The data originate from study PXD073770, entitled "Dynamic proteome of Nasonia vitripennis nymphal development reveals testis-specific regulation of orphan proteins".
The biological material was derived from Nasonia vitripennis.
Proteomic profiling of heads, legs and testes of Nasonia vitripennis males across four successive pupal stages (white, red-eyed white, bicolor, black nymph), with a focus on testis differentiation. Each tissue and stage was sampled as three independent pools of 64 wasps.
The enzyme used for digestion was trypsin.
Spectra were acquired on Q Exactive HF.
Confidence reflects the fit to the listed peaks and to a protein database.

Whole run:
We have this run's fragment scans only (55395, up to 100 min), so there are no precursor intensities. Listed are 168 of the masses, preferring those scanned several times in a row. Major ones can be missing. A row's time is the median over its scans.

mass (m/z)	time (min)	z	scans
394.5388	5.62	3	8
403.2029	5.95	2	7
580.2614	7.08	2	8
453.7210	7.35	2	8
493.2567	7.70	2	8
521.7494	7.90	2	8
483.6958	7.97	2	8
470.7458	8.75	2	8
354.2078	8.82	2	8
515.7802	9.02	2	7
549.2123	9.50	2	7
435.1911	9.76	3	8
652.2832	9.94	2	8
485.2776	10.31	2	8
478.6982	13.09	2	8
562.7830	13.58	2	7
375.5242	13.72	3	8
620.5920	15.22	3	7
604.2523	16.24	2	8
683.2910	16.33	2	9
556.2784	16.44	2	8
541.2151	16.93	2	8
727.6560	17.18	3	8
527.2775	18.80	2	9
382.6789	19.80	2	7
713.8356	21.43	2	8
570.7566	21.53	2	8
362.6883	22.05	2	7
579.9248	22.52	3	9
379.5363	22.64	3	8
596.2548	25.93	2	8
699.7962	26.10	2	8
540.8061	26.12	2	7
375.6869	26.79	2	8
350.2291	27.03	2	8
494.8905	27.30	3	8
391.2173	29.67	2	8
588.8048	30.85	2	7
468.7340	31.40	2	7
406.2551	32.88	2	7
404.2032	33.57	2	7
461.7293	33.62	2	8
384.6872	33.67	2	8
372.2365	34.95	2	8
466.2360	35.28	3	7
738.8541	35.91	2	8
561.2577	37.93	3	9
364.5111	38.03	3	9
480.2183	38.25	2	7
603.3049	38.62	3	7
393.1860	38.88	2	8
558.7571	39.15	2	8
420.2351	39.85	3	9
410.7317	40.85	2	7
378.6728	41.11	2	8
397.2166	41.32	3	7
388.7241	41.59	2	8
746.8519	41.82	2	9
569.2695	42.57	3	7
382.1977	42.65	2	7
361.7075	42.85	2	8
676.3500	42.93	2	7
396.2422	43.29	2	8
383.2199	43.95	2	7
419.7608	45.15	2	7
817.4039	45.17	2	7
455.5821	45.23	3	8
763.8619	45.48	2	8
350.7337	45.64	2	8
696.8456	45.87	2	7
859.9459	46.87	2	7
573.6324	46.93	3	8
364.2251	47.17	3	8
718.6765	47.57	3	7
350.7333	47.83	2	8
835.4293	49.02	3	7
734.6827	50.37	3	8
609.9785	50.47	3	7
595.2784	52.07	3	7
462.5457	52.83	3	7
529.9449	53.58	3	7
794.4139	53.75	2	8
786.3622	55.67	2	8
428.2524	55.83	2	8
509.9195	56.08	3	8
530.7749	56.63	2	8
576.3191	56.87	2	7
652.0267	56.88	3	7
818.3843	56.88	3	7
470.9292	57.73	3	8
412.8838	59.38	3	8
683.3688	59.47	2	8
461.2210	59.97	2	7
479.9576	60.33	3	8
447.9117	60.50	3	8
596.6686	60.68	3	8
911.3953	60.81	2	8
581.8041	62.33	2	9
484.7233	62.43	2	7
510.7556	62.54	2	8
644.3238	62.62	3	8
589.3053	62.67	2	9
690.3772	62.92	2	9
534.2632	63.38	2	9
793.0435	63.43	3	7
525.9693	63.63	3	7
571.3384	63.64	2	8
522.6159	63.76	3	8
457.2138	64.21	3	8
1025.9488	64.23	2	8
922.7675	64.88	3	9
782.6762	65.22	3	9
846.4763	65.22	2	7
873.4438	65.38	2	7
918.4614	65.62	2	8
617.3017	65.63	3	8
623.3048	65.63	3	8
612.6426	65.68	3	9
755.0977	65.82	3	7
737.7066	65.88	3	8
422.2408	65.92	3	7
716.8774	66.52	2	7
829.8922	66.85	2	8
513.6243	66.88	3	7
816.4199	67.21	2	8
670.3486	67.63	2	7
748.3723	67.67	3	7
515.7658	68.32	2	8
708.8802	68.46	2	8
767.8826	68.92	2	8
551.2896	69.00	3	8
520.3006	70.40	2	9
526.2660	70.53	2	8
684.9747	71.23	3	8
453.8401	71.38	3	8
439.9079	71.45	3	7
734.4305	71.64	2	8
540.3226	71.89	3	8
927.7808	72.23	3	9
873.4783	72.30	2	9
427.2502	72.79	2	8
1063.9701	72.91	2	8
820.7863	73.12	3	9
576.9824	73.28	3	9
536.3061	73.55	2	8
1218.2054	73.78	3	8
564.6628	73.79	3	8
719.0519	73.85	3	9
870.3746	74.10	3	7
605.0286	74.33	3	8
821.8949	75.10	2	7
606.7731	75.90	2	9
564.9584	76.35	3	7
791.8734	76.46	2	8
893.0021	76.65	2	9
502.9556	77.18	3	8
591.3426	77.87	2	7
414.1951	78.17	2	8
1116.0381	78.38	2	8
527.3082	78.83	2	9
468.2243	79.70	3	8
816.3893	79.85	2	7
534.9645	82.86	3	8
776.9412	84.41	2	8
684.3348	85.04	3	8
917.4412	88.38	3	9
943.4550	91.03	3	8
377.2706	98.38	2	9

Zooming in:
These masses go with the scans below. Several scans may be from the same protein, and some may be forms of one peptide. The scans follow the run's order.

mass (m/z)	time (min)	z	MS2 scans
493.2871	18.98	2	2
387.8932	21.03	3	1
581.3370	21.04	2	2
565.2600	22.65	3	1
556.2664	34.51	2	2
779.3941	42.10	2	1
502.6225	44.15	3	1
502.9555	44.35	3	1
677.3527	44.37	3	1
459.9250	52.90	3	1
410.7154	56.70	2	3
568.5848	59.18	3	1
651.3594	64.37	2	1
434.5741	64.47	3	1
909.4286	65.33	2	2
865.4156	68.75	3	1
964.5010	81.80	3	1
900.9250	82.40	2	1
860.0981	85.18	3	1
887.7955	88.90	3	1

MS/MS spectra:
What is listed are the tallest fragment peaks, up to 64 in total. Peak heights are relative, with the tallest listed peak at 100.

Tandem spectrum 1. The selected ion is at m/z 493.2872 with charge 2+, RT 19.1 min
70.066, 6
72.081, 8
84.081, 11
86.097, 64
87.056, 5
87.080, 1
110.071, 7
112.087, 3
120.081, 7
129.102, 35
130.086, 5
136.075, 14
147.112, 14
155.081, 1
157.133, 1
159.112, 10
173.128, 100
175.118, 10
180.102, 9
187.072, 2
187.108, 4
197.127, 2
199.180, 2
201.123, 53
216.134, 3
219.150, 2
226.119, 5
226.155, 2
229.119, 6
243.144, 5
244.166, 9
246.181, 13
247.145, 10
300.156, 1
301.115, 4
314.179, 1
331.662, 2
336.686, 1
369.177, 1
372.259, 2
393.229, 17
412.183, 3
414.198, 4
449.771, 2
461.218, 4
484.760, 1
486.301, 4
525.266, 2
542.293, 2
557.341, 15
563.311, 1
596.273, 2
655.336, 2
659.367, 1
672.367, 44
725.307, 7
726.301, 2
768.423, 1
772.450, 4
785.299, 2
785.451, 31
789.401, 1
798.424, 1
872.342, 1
What each peak is:
y1 147.112
y2 244.166
y3 372.259
y4 486.301
y5 557.341
y6 672.367
y6²⁺ 336.686
y7 785.451
y7²⁺ 393.229
y8²⁺ 449.771
b2 201.123
y1-H2O 129.102
y1-NH3 130.086
y2-H2O 226.155
y6-NH3 655.336
y7-NH3 768.423
a2 173.128
DA internal 187.072
ID internal 229.119
NK internal 243.144
IDA internal 300.156
DAN internal 301.115
IDAN internal 414.198
Imm-P 70.066
Imm-K-NH3 84.081
Imm-L/I 86.097
Imm-N 87.056
Peptide call: SLIDANKPK - secure, 99%
From: Peroxisomal multifunctional enzyme type 2 (100123018, A0A7M7G8S9)

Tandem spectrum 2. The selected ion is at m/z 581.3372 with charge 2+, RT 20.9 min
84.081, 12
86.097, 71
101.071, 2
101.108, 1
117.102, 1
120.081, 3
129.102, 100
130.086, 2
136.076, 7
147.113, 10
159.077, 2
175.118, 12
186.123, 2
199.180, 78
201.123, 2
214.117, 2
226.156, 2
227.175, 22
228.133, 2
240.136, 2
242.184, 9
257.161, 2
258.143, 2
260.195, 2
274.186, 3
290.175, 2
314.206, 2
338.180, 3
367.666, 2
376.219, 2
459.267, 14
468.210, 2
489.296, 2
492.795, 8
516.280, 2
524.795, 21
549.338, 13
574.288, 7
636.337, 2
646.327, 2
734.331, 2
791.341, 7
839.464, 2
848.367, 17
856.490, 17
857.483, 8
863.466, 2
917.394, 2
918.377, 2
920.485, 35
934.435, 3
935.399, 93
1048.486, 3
What each peak is:
y1 147.113
y3 376.219
y4 489.296
y5 636.337
y7 863.466
y8 920.485
y9²⁺ 524.795
b2 242.184
y1-H2O 129.102
y1-NH3 130.086
y2-H2O 257.161
y2-NH3 258.143
y8-CH4SO 856.490
y9-CH4SO²⁺ 492.795
y9-NH3²⁺ 516.280
precursor-CH4SO²⁺ 549.338
Imm-K-NH3 84.081
Imm-L/I 86.097
Imm-Q 101.071
Imm-K 101.108
Peptide call: IKGNIM(ox)LTQK - secure, 99%
From: Peroxisomal multifunctional enzyme type 2 (100123018, A0A7M7G8S9)

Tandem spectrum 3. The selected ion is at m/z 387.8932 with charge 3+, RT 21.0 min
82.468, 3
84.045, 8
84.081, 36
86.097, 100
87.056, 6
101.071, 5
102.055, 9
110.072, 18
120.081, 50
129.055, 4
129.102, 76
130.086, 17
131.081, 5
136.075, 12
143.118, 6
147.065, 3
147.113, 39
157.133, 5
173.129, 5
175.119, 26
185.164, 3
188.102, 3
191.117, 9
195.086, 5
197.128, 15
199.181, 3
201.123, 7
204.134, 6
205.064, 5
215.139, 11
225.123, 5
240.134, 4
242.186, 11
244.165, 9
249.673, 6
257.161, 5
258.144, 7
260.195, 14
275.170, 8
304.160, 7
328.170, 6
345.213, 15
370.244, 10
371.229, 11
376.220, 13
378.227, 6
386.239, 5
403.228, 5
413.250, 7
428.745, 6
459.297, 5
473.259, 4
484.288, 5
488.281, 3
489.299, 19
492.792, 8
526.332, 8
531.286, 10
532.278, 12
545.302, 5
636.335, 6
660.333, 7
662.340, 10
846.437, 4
Same neutral mass as scan 2, in a different charge state and at about the same time. Recurring here: scan 2's b2, y1, y3, y4 and y5.
What each peak is:
y1 147.113
y2 275.170
y3 376.220
y4 489.299
y5 636.335
b2 242.186
b4 413.250
b5 526.332
y1-H2O 129.102
y1-NH3 130.086
y2-H2O 257.161
y2-NH3 258.144
y7-NH3 846.437
Imm-Q-NH3 84.045
Imm-K-NH3 84.081
Imm-L/I 86.097
Imm-N 87.056
Imm-Q 101.071
Peptide call: IKGNIM(ox)LTQK - secure, 99%
From: Peroxisomal multifunctional enzyme type 2 (100123018, A0A7M7G8S9)

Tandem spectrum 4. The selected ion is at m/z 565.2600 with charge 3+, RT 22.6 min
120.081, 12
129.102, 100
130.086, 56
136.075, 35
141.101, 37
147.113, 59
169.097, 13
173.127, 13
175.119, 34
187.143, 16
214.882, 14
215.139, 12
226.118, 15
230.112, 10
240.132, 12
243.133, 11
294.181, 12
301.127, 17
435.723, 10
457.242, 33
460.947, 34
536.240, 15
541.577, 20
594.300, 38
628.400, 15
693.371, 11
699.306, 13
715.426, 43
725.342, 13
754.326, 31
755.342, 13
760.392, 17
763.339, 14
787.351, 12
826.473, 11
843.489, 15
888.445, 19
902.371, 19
What each peak is:
y1 147.113
y2 294.181
y3 457.242
y4 594.300
y5 693.371
y11²⁺ 699.306
y12²⁺ 763.339
y13³⁺ 541.577
b2 169.097
y1-H2O 129.102
y1-NH3 130.086
a2 141.101
PQ internal 226.118
HY internal 301.127
Imm-F 120.081
Imm-Y 136.075
Peptide call: APQKDDGC(cam)EVHYFK - secure, 99%
From: Zinc finger protein ZPR1 (100115924, A0A7M7LRH4)

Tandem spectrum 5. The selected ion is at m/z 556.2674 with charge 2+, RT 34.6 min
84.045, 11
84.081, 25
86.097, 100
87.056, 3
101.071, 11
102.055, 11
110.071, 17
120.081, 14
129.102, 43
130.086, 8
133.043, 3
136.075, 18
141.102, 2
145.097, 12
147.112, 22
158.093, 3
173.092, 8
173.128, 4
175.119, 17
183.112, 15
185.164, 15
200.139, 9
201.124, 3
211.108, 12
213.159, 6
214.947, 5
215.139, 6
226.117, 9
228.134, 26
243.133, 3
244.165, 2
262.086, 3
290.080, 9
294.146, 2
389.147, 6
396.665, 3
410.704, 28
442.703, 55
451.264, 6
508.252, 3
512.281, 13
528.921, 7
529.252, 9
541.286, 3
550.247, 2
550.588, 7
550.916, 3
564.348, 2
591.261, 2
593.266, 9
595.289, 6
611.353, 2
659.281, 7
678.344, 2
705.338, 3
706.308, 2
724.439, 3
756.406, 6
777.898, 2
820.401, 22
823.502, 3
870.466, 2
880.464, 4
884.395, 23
What each peak is:
y1 147.112
y2 294.146
y5 659.281
y7 884.395
y7²⁺ 442.703
b2 228.134
y1-H2O 129.102
y1-NH3 130.086
y5-CH4SO 595.289
y7-CH4SO 820.401
y7-CH4SO²⁺ 410.704
b2-NH3 211.108
a2 200.139
PQM(ox)AF internal 591.261
Imm-Q-NH3 84.045
Imm-K-NH3 84.081
Imm-L/I 86.097
Imm-N 87.056
Imm-Q 101.071
Imm-F 120.081
Peptide call: LNPQM(ox)AFM(ox)K - secure, 98%
From: Peroxisomal multifunctional enzyme type 2 (100123018, A0A7M7G8S9)

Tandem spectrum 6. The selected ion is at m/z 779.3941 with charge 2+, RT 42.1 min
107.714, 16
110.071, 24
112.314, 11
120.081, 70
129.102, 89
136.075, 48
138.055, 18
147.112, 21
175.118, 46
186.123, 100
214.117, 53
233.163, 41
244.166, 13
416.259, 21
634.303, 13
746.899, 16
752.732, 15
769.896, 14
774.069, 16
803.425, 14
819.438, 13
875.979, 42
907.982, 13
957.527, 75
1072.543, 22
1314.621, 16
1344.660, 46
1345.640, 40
What each peak is:
y1 147.112
y6 634.303
y9 957.527
y10 1072.543
y13 1344.660
b2 214.117
y1-H2O 129.102
a2 186.123
Peptide call: NVSGQDPLIETGEAK - probable, 90%
From: Scavenger receptor class B member 1 (A0A7M7G1Q8)

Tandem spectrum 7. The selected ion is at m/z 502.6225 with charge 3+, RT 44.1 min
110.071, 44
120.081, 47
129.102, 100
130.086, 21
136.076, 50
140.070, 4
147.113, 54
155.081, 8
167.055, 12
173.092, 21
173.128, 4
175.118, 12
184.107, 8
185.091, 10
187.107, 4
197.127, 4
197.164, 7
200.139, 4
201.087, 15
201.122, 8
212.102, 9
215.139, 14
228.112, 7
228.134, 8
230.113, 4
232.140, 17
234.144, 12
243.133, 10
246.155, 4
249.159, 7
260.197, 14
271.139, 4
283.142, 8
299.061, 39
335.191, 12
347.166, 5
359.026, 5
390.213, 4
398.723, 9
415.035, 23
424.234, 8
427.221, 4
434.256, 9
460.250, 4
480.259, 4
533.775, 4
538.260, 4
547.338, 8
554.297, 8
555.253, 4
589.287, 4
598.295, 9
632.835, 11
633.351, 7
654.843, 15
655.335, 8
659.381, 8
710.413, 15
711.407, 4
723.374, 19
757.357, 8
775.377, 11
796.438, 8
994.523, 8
What each peak is:
y1 147.113
y2 234.144
y3 335.191
y4 434.256
y5 547.338
y6 710.413
y7²⁺ 424.234
y8 994.523
y11²⁺ 632.835
b6 659.381
b7 796.438
b7²⁺ 398.723
b8²⁺ 480.259
y1-H2O 129.102
y1-NH3 130.086
b7-NH3²⁺ 390.213
NGV internal 271.139
Imm-H 110.071
Imm-F 120.081
Imm-Y 136.076
Peptide call: KINGVFHYIVTSK - secure, 99%
From: Peroxisomal multifunctional enzyme type 2 (100123018, A0A7M7G8S9)

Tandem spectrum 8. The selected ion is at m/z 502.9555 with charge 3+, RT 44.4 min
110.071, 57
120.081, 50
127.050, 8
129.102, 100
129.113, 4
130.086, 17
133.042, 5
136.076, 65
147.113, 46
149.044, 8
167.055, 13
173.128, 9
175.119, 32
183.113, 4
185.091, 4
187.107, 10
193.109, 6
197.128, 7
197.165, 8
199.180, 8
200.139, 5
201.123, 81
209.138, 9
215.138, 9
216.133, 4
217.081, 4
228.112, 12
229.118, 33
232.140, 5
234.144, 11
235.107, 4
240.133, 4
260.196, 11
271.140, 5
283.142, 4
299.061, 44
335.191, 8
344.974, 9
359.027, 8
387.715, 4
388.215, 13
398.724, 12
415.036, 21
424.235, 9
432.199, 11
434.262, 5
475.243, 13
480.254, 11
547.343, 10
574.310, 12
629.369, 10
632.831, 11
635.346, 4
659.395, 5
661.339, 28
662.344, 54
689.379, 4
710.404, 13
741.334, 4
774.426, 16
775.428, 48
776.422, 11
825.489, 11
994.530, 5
What each peak is:
y1 147.113
y2 234.144
y3 335.191
y4 434.262
y5 547.343
y6 710.404
y7²⁺ 424.235
y8 994.530
y11²⁺ 632.831
y12²⁺ 689.379
b7²⁺ 398.724
b8²⁺ 480.254
y1-H2O 129.102
y1-NH3 130.086
y2-H2O 216.133
NGV internal 271.140
Imm-H 110.071
Imm-F 120.081
Imm-Y 136.076
Peptide call: KINGVFHYIVTSK as its M+1 isotope - secure, 99%
From: Peroxisomal multifunctional enzyme type 2 (100123018, A0A7M7G8S9)

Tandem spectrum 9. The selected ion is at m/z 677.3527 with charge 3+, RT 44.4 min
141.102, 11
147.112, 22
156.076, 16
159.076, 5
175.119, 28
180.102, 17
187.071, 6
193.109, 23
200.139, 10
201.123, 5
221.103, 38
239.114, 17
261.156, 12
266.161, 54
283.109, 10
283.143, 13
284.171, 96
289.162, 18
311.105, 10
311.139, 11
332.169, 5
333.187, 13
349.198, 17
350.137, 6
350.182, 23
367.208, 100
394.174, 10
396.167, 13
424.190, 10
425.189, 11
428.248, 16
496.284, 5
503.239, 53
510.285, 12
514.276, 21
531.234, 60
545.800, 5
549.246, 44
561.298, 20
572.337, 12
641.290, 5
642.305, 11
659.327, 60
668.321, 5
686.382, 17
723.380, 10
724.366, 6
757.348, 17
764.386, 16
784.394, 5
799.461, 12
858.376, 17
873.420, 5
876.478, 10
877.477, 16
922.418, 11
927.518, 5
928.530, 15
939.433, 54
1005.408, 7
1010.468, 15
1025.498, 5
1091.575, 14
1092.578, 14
What each peak is:
y1 147.112
y2 261.156
y6 764.386
y7 877.477
y15²⁺ 873.420
b9 1025.498
Peptide call: RKENPEAAEQIDQFINK - probable, 90%
From: Zinc finger protein ZPR1 (100115924, A0A7M7LRH4)

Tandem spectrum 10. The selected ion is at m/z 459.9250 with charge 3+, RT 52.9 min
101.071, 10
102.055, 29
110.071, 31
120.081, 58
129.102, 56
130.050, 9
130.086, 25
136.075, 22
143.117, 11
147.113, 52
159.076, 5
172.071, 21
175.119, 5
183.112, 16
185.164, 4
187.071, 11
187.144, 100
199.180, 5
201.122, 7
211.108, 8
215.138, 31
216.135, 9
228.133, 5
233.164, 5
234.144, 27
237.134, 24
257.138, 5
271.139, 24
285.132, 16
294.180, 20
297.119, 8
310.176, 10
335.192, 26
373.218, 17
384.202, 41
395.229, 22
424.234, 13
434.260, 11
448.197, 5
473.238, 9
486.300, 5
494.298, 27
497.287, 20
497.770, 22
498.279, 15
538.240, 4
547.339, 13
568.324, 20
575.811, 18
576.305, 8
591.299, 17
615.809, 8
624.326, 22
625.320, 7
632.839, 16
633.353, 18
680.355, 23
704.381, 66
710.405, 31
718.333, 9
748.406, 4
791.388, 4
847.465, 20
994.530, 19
Against scan 7, this peptide measures about 128.09 Da lighter. Recurring here: that scan's y2, y3, y4, y5, y6, y7²⁺, y8 and y11²⁺.
What each peak is:
y1 147.113
y2 234.144
y3 335.192
y4 434.260
y5 547.339
y6 710.405
y7 847.465
y7²⁺ 424.234
y8 994.530
y8²⁺ 497.770
y10²⁺ 575.811
y11²⁺ 632.839
b2 228.133
y1-H2O 129.102
y1-NH3 130.086
y2-H2O 216.135
y11-NH3²⁺ 624.326
b2-NH3 211.108
NGV internal 271.139
VFH internal 384.202
FHY internal 448.197
Imm-H 110.071
Imm-F 120.081
Imm-Y 136.075
Peptide call: INGVFHYIVTSK - probable, 90%
From: Peroxisomal multifunctional enzyme type 2 (100123018, A0A7M7G8S9)

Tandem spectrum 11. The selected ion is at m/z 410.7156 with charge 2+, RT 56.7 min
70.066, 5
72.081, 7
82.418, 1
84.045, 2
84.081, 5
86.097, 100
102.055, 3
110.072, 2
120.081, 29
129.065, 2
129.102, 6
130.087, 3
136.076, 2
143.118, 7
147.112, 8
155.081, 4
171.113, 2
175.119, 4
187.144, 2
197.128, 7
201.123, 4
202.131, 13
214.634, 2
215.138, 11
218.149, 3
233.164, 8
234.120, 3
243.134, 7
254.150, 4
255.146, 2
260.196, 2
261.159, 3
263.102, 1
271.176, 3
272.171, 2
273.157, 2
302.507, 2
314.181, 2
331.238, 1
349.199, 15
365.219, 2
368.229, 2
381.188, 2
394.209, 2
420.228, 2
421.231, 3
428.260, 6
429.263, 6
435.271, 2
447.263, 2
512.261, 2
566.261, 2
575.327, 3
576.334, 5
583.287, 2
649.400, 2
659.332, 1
What each peak is: nothing assigned
Peptide call: no confident match

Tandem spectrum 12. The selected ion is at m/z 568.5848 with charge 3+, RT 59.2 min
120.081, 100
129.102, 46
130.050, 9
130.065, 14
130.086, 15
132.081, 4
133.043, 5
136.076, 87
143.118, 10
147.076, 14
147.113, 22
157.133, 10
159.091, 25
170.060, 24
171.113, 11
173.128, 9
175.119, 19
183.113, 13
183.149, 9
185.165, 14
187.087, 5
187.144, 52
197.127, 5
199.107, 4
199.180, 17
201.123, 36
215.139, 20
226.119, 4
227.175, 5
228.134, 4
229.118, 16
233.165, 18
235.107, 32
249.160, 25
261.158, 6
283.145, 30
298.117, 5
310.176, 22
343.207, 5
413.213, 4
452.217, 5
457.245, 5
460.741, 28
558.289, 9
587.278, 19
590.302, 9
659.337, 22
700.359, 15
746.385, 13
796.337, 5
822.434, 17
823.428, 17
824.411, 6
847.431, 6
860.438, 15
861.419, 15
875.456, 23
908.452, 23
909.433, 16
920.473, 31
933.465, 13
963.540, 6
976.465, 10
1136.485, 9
What each peak is:
y1 147.113
y3 413.213
y5 587.278
y6 700.359
y7 847.431
y8 976.465
y9 1136.485
y1-H2O 129.102
y1-NH3 130.086
a2 283.145
Imm-F 120.081
Imm-C(cam) 133.043
Imm-Y 136.076
Peptide call: FYDAAC(cam)EFLSSHEK - secure, 99%
From: AAA+ ATPase domain-containing protein (A0A7M7Q5J3)

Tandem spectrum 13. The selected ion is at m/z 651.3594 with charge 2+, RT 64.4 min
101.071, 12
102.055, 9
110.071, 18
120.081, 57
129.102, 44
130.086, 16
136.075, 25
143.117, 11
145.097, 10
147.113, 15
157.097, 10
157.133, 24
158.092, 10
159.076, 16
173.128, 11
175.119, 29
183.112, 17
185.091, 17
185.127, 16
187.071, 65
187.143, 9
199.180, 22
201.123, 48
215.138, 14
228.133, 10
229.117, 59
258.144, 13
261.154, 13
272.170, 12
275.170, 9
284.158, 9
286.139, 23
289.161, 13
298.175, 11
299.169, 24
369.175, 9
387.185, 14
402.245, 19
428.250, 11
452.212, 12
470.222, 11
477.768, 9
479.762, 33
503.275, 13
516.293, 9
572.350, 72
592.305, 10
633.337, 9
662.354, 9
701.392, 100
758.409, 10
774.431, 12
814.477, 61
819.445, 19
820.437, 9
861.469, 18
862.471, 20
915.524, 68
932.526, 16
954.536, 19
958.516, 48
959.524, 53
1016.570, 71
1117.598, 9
What each peak is:
y1 175.119
y2 289.161
y3 402.245
y5 572.350
y6 701.392
y7 814.477
y8 915.524
y9 1016.570
b2 187.071
b3 286.139
b4 387.185
y1-NH3 158.092
b4-H2O 369.175
b5-H2O 470.222
a2 159.076
a3 258.144
Imm-E 102.055
Peptide call: GEVTTIEGIINR - secure, 99%
From: Zinc finger protein ZPR1 (100115924, A0A7M7LRH4)

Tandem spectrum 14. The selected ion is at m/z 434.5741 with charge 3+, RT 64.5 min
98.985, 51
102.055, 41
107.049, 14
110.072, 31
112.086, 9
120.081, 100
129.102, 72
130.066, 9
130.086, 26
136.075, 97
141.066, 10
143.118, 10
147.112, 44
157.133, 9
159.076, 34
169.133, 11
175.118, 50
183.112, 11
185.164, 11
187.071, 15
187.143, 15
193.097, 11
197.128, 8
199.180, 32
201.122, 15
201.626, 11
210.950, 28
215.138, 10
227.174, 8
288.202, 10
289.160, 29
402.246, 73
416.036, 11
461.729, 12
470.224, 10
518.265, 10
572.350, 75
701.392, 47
The same neutral mass as scan 13, in a different charge state and at about the same time. Recurring here: that scan's b2, y1, y2, y3, y5 and y6.
What each peak is:
y1 175.118
y2 289.160
y3 402.246
y3²⁺ 201.626
y5 572.350
y6 701.392
b2 187.071
b5-H2O 470.224
a2 159.076
Imm-E 102.055
Imm-R-NH3 112.086
Peptide call: GEVTTIEGIINR - secure, 99%
From: Zinc finger protein ZPR1 (100115924, A0A7M7LRH4)

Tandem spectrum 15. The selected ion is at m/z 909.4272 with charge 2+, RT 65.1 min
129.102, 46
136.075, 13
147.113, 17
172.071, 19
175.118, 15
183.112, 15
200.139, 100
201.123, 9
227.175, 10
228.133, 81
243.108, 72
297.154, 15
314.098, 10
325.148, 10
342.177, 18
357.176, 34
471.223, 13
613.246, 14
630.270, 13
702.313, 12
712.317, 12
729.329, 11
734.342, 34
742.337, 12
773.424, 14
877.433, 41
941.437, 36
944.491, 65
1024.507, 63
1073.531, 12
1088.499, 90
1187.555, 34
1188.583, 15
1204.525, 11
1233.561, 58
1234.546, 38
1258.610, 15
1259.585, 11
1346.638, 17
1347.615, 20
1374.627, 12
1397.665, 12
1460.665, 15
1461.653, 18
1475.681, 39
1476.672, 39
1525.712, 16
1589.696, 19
What each peak is:
y1 147.113
y6 742.337
y8 941.437
y8²⁺ 471.223
y9 1088.499
y10 1187.555
y11 1258.610
y13 1460.665
y14 1589.696
b2 228.133
b3 357.176
b6 630.270
b7 729.329
y1-H2O 129.102
y8-CH4SO 877.433
y9-CH4SO 1024.507
y14-CH4SO 1525.712
b6-NH3 613.246
b7-NH3 712.317
b11-H2O 1204.525
a2 200.139
Imm-Y 136.075
Peptide call: NLESDAVFAQM(ox)ADYVK as its M+1 isotope - secure, 99%
From: Peroxisomal multifunctional enzyme type 2 (100123018, A0A7M7G8S9)

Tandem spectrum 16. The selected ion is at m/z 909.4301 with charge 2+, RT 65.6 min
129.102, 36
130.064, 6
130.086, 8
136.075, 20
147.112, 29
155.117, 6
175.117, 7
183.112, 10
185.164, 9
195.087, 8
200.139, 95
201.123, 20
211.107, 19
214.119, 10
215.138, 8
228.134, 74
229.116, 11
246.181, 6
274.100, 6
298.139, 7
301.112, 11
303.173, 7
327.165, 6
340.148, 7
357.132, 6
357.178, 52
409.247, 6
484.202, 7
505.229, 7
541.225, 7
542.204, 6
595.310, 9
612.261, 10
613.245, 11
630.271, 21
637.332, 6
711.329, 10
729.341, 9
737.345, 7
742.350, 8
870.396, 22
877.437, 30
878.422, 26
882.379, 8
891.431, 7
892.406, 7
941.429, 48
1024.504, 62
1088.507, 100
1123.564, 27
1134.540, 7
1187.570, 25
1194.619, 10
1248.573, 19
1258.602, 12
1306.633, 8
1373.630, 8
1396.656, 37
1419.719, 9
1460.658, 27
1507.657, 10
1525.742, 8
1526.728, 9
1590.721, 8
What each peak is:
y1 147.112
y2 246.181
y3 409.247
y5 595.310
y6 742.350
y7 870.396
y8 941.429
y9 1088.507
y10 1187.570
y11 1258.602
y12 1373.630
y13 1460.658
b2 228.134
b3 357.178
b6 630.271
b7 729.341
y1-H2O 129.102
y1-NH3 130.086
y8-CH4SO 877.437
y9-CH4SO 1024.504
y11-CH4SO 1194.619
b2-NH3 211.107
b3-NH3 340.148
b5-H2O 541.225
b5-NH3 542.204
b6-H2O 612.261
b6-NH3 613.245
b7-H2O 711.329
b14-CH4SO 1507.657
a2 200.139
Imm-Y 136.075
Peptide call: NLESDAVFAQM(ox)ADYVK as its M+1 isotope - secure, 99%
From: Peroxisomal multifunctional enzyme type 2 (100123018, A0A7M7G8S9)

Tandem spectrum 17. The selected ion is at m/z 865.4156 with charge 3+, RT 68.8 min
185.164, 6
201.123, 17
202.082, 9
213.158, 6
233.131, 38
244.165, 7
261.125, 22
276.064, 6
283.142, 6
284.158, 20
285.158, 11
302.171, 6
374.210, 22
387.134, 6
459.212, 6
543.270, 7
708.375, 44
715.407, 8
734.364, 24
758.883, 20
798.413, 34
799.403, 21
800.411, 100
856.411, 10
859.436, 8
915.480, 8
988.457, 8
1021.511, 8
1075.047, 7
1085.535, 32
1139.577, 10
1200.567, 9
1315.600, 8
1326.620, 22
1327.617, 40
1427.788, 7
What each peak is: nothing assigned
Peptide call: not identified

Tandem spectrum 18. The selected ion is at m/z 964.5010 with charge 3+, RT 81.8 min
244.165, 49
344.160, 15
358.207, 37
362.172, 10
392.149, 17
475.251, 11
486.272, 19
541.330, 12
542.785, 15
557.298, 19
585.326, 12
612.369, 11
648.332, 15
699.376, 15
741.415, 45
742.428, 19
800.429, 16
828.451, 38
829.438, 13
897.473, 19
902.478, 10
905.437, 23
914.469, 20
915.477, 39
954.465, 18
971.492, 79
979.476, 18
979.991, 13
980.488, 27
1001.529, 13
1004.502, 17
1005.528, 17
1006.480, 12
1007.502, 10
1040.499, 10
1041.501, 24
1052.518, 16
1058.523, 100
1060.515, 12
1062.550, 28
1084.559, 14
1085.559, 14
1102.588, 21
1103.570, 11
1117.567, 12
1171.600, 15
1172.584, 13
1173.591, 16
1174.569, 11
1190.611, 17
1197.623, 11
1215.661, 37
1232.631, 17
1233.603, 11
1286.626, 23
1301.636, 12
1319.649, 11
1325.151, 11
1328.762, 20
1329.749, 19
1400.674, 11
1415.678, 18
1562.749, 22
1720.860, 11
What each peak is:
y2 244.165
y3 358.207
y4 486.272
y5 585.326
y6 699.376
y7 800.429
y8 914.469
y9 971.492
y10 1058.523
y11 1171.600
y12 1286.626
y13 1415.678
y14 1562.749
b5 541.330
b6 612.369
b7 741.415
b9 1001.529
b10 1102.588
b11 1215.661
b12 1328.762
y9-NH3 954.465
y10-H2O 1040.499
y10-NH3 1041.501
b10-H2O 1084.559
b10-NH3 1085.559
b10-H2O²⁺ 542.785
b18-H2O²⁺ 979.991
b18-NH3²⁺ 980.488
PYT-H2O internal 344.160
PYT internal 362.172
PYTI internal 475.251
y8+i 915.477
Peptide call: ALKEVAEPYTIIFEDISGNTNVQNPK as its M+1 isotope - secure, 99%
From: Zinc finger protein ZPR1 (100115924, A0A7M7LRH4)

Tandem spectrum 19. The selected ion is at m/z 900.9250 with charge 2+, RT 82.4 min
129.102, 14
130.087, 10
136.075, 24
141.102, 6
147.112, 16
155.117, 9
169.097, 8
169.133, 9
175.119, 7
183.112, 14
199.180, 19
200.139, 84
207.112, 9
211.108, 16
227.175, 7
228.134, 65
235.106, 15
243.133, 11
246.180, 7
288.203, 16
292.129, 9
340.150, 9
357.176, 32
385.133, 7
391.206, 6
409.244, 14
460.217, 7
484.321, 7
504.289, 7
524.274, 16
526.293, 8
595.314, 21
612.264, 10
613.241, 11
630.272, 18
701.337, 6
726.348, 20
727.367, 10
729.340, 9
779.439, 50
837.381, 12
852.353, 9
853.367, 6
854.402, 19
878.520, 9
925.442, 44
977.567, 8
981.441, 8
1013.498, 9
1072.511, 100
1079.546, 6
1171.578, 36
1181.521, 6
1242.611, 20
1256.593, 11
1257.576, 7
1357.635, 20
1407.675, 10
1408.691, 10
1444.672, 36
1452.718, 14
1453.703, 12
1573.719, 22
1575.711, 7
What each peak is:
y1 147.112
y2 246.180
y3 409.244
y4 524.274
y6 726.348
y7 854.402
y8 925.442
y9 1072.511
y10 1171.578
y11 1242.611
y12 1357.635
y13 1444.672
y14 1573.719
b2 228.134
b3 357.176
b6 630.272
b7 729.340
y1-H2O 129.102
y1-NH3 130.087
y7-NH3 837.381
b2-NH3 211.108
b3-NH3 340.150
b6-H2O 612.264
b6-NH3 613.241
a2 200.139
LE internal 243.133
Imm-Y 136.075
Peptide call: NLESDAVFAQMADYVK - secure, 99%
From: Peroxisomal multifunctional enzyme type 2 (100123018, A0A7M7G8S9)

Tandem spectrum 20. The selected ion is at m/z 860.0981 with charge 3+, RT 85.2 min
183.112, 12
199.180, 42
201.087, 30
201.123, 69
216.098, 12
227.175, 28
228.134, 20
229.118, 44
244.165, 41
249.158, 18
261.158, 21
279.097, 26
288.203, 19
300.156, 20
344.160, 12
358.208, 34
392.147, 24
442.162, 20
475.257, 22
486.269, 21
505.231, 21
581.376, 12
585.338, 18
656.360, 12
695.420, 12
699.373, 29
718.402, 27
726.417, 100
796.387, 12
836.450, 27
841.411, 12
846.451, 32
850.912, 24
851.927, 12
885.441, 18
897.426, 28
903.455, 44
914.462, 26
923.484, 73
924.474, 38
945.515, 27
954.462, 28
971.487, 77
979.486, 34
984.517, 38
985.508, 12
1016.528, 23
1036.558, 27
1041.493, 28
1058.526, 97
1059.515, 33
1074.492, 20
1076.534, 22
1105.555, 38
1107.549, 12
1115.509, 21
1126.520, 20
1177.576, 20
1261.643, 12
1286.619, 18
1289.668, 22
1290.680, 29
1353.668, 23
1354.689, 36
What each peak is:
y2 244.165
y3 358.208
y4 486.269
y5 585.338
y6 699.373
y8 914.462
y9 971.487
y10 1058.526
y12 1286.619
b2 229.118
b3 300.156
b8 903.455
b9 1016.528
y8-NH3 897.426
y9-NH3 954.462
y10-NH3 1041.493
b8-H2O 885.441
a2 201.123
FED internal 392.147
PYTI internal 475.257
IFED internal 505.231
Peptide call: EVAEPYTIIFEDISGNTNVQNPK - secure, 98%
From: Zinc finger protein ZPR1 (100115924, A0A7M7LRH4)

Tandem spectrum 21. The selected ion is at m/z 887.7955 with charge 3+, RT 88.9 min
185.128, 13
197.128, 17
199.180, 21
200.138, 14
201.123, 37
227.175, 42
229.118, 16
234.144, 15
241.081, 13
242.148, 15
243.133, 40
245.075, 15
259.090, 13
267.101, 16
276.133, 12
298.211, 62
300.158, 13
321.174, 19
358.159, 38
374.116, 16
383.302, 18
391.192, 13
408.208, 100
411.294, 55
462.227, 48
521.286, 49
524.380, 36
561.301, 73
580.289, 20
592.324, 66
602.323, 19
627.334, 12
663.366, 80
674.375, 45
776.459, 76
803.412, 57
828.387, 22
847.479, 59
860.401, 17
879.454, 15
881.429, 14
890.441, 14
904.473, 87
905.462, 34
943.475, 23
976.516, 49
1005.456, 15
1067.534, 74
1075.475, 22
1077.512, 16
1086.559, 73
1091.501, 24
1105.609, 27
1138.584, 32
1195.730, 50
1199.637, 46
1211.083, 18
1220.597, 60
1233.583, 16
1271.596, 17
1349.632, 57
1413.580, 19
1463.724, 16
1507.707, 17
What each peak is:
y2 234.144
y3 321.174
y4 408.208
y5 521.286
y6 592.324
y7 663.366
y8 776.459
y9 847.479
y10 976.516
y12 1220.597
y13 1349.632
b2 227.175
b3 298.211
b4 411.294
b5 524.380
b11 1086.559
b12 1199.637
a2 199.180
a4 383.302
LA internal 185.128
LS internal 201.123
DI internal 229.118
EE-H2O internal 241.081
LE internal 243.133
ED internal 245.075
EE internal 259.090
LED internal 358.159
EDE internal 374.116
Peptide call: ILALLSSSEGDILEDEEAIAALSSSK - secure, 99%
From: AAA+ ATPase domain-containing protein (A0A7M7Q5J3)

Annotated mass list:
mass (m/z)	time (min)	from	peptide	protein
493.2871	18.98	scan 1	SLIDANKPK	Peroxisomal multifunctional enzyme type 2 (A0A7M7G8S9)
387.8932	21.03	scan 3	IKGNIM(ox)LTQK	Peroxisomal multifunctional enzyme type 2 (A0A7M7G8S9)
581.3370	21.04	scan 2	IKGNIM(ox)LTQK	Peroxisomal multifunctional enzyme type 2 (A0A7M7G8S9)
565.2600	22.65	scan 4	APQKDDGC(cam)EVHYFK	Zinc finger protein ZPR1 (A0A7M7LRH4)
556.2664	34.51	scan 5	LNPQM(ox)AFM(ox)K	Peroxisomal multifunctional enzyme type 2 (A0A7M7G8S9)
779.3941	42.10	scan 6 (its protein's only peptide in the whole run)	NVSGQDPLIETGEAK	Scavenger receptor class B member 1 (A0A7M7G1Q8) (rests on one peptide)
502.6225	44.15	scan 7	KINGVFHYIVTSK	Peroxisomal multifunctional enzyme type 2 (A0A7M7G8S9)
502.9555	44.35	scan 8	KINGVFHYIVTSK as its M+1 isotope	Peroxisomal multifunctional enzyme type 2 (A0A7M7G8S9)
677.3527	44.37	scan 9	RKENPEAAEQIDQFINK	Zinc finger protein ZPR1 (A0A7M7LRH4)
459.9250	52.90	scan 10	INGVFHYIVTSK	Peroxisomal multifunctional enzyme type 2 (A0A7M7G8S9)
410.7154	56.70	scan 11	no label	-
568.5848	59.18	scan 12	FYDAAC(cam)EFLSSHEK	AAA+ ATPase domain-containing protein (A0A7M7Q5J3)
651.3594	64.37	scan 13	GEVTTIEGIINR	Zinc finger protein ZPR1 (A0A7M7LRH4)
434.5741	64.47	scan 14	GEVTTIEGIINR	Zinc finger protein ZPR1 (A0A7M7LRH4)
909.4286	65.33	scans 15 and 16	NLESDAVFAQM(ox)ADYVK as its M+1 isotope	Peroxisomal multifunctional enzyme type 2 (A0A7M7G8S9)
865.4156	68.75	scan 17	no label	-
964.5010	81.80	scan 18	ALKEVAEPYTIIFEDISGNTNVQNPK as its M+1 isotope	Zinc finger protein ZPR1 (A0A7M7LRH4)
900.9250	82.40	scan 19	NLESDAVFAQMADYVK	Peroxisomal multifunctional enzyme type 2 (A0A7M7G8S9)
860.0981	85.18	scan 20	EVAEPYTIIFEDISGNTNVQNPK	Zinc finger protein ZPR1 (A0A7M7LRH4)
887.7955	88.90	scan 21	ILALLSSSEGDILEDEEAIAALSSSK	AAA+ ATPase domain-containing protein (A0A7M7Q5J3)

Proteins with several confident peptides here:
- Scans 1, 2, 3, 5, 7, 8, 10, 15, 16 and 19: 6 peptides of Peroxisomal multifunctional enzyme type 2 (100123018, A0A7M7G8S9). These scans cover residues 609-624, 632-644, 688-696, 701-710 and 713-721 of its 722 residues.
- Scans 4, 9, 13, 14, 18 and 20: 5 peptides of Zinc finger protein ZPR1 (100115924, A0A7M7LRH4). These scans cover residues 125-136, 149-165 and 168-207 of its 443 residues.
- Scans 12 and 21: 2 peptides of AAA+ ATPase domain-containing protein (A0A7M7Q5J3). These scans cover residues 728-741 and 3111-3136 of its 3994 residues.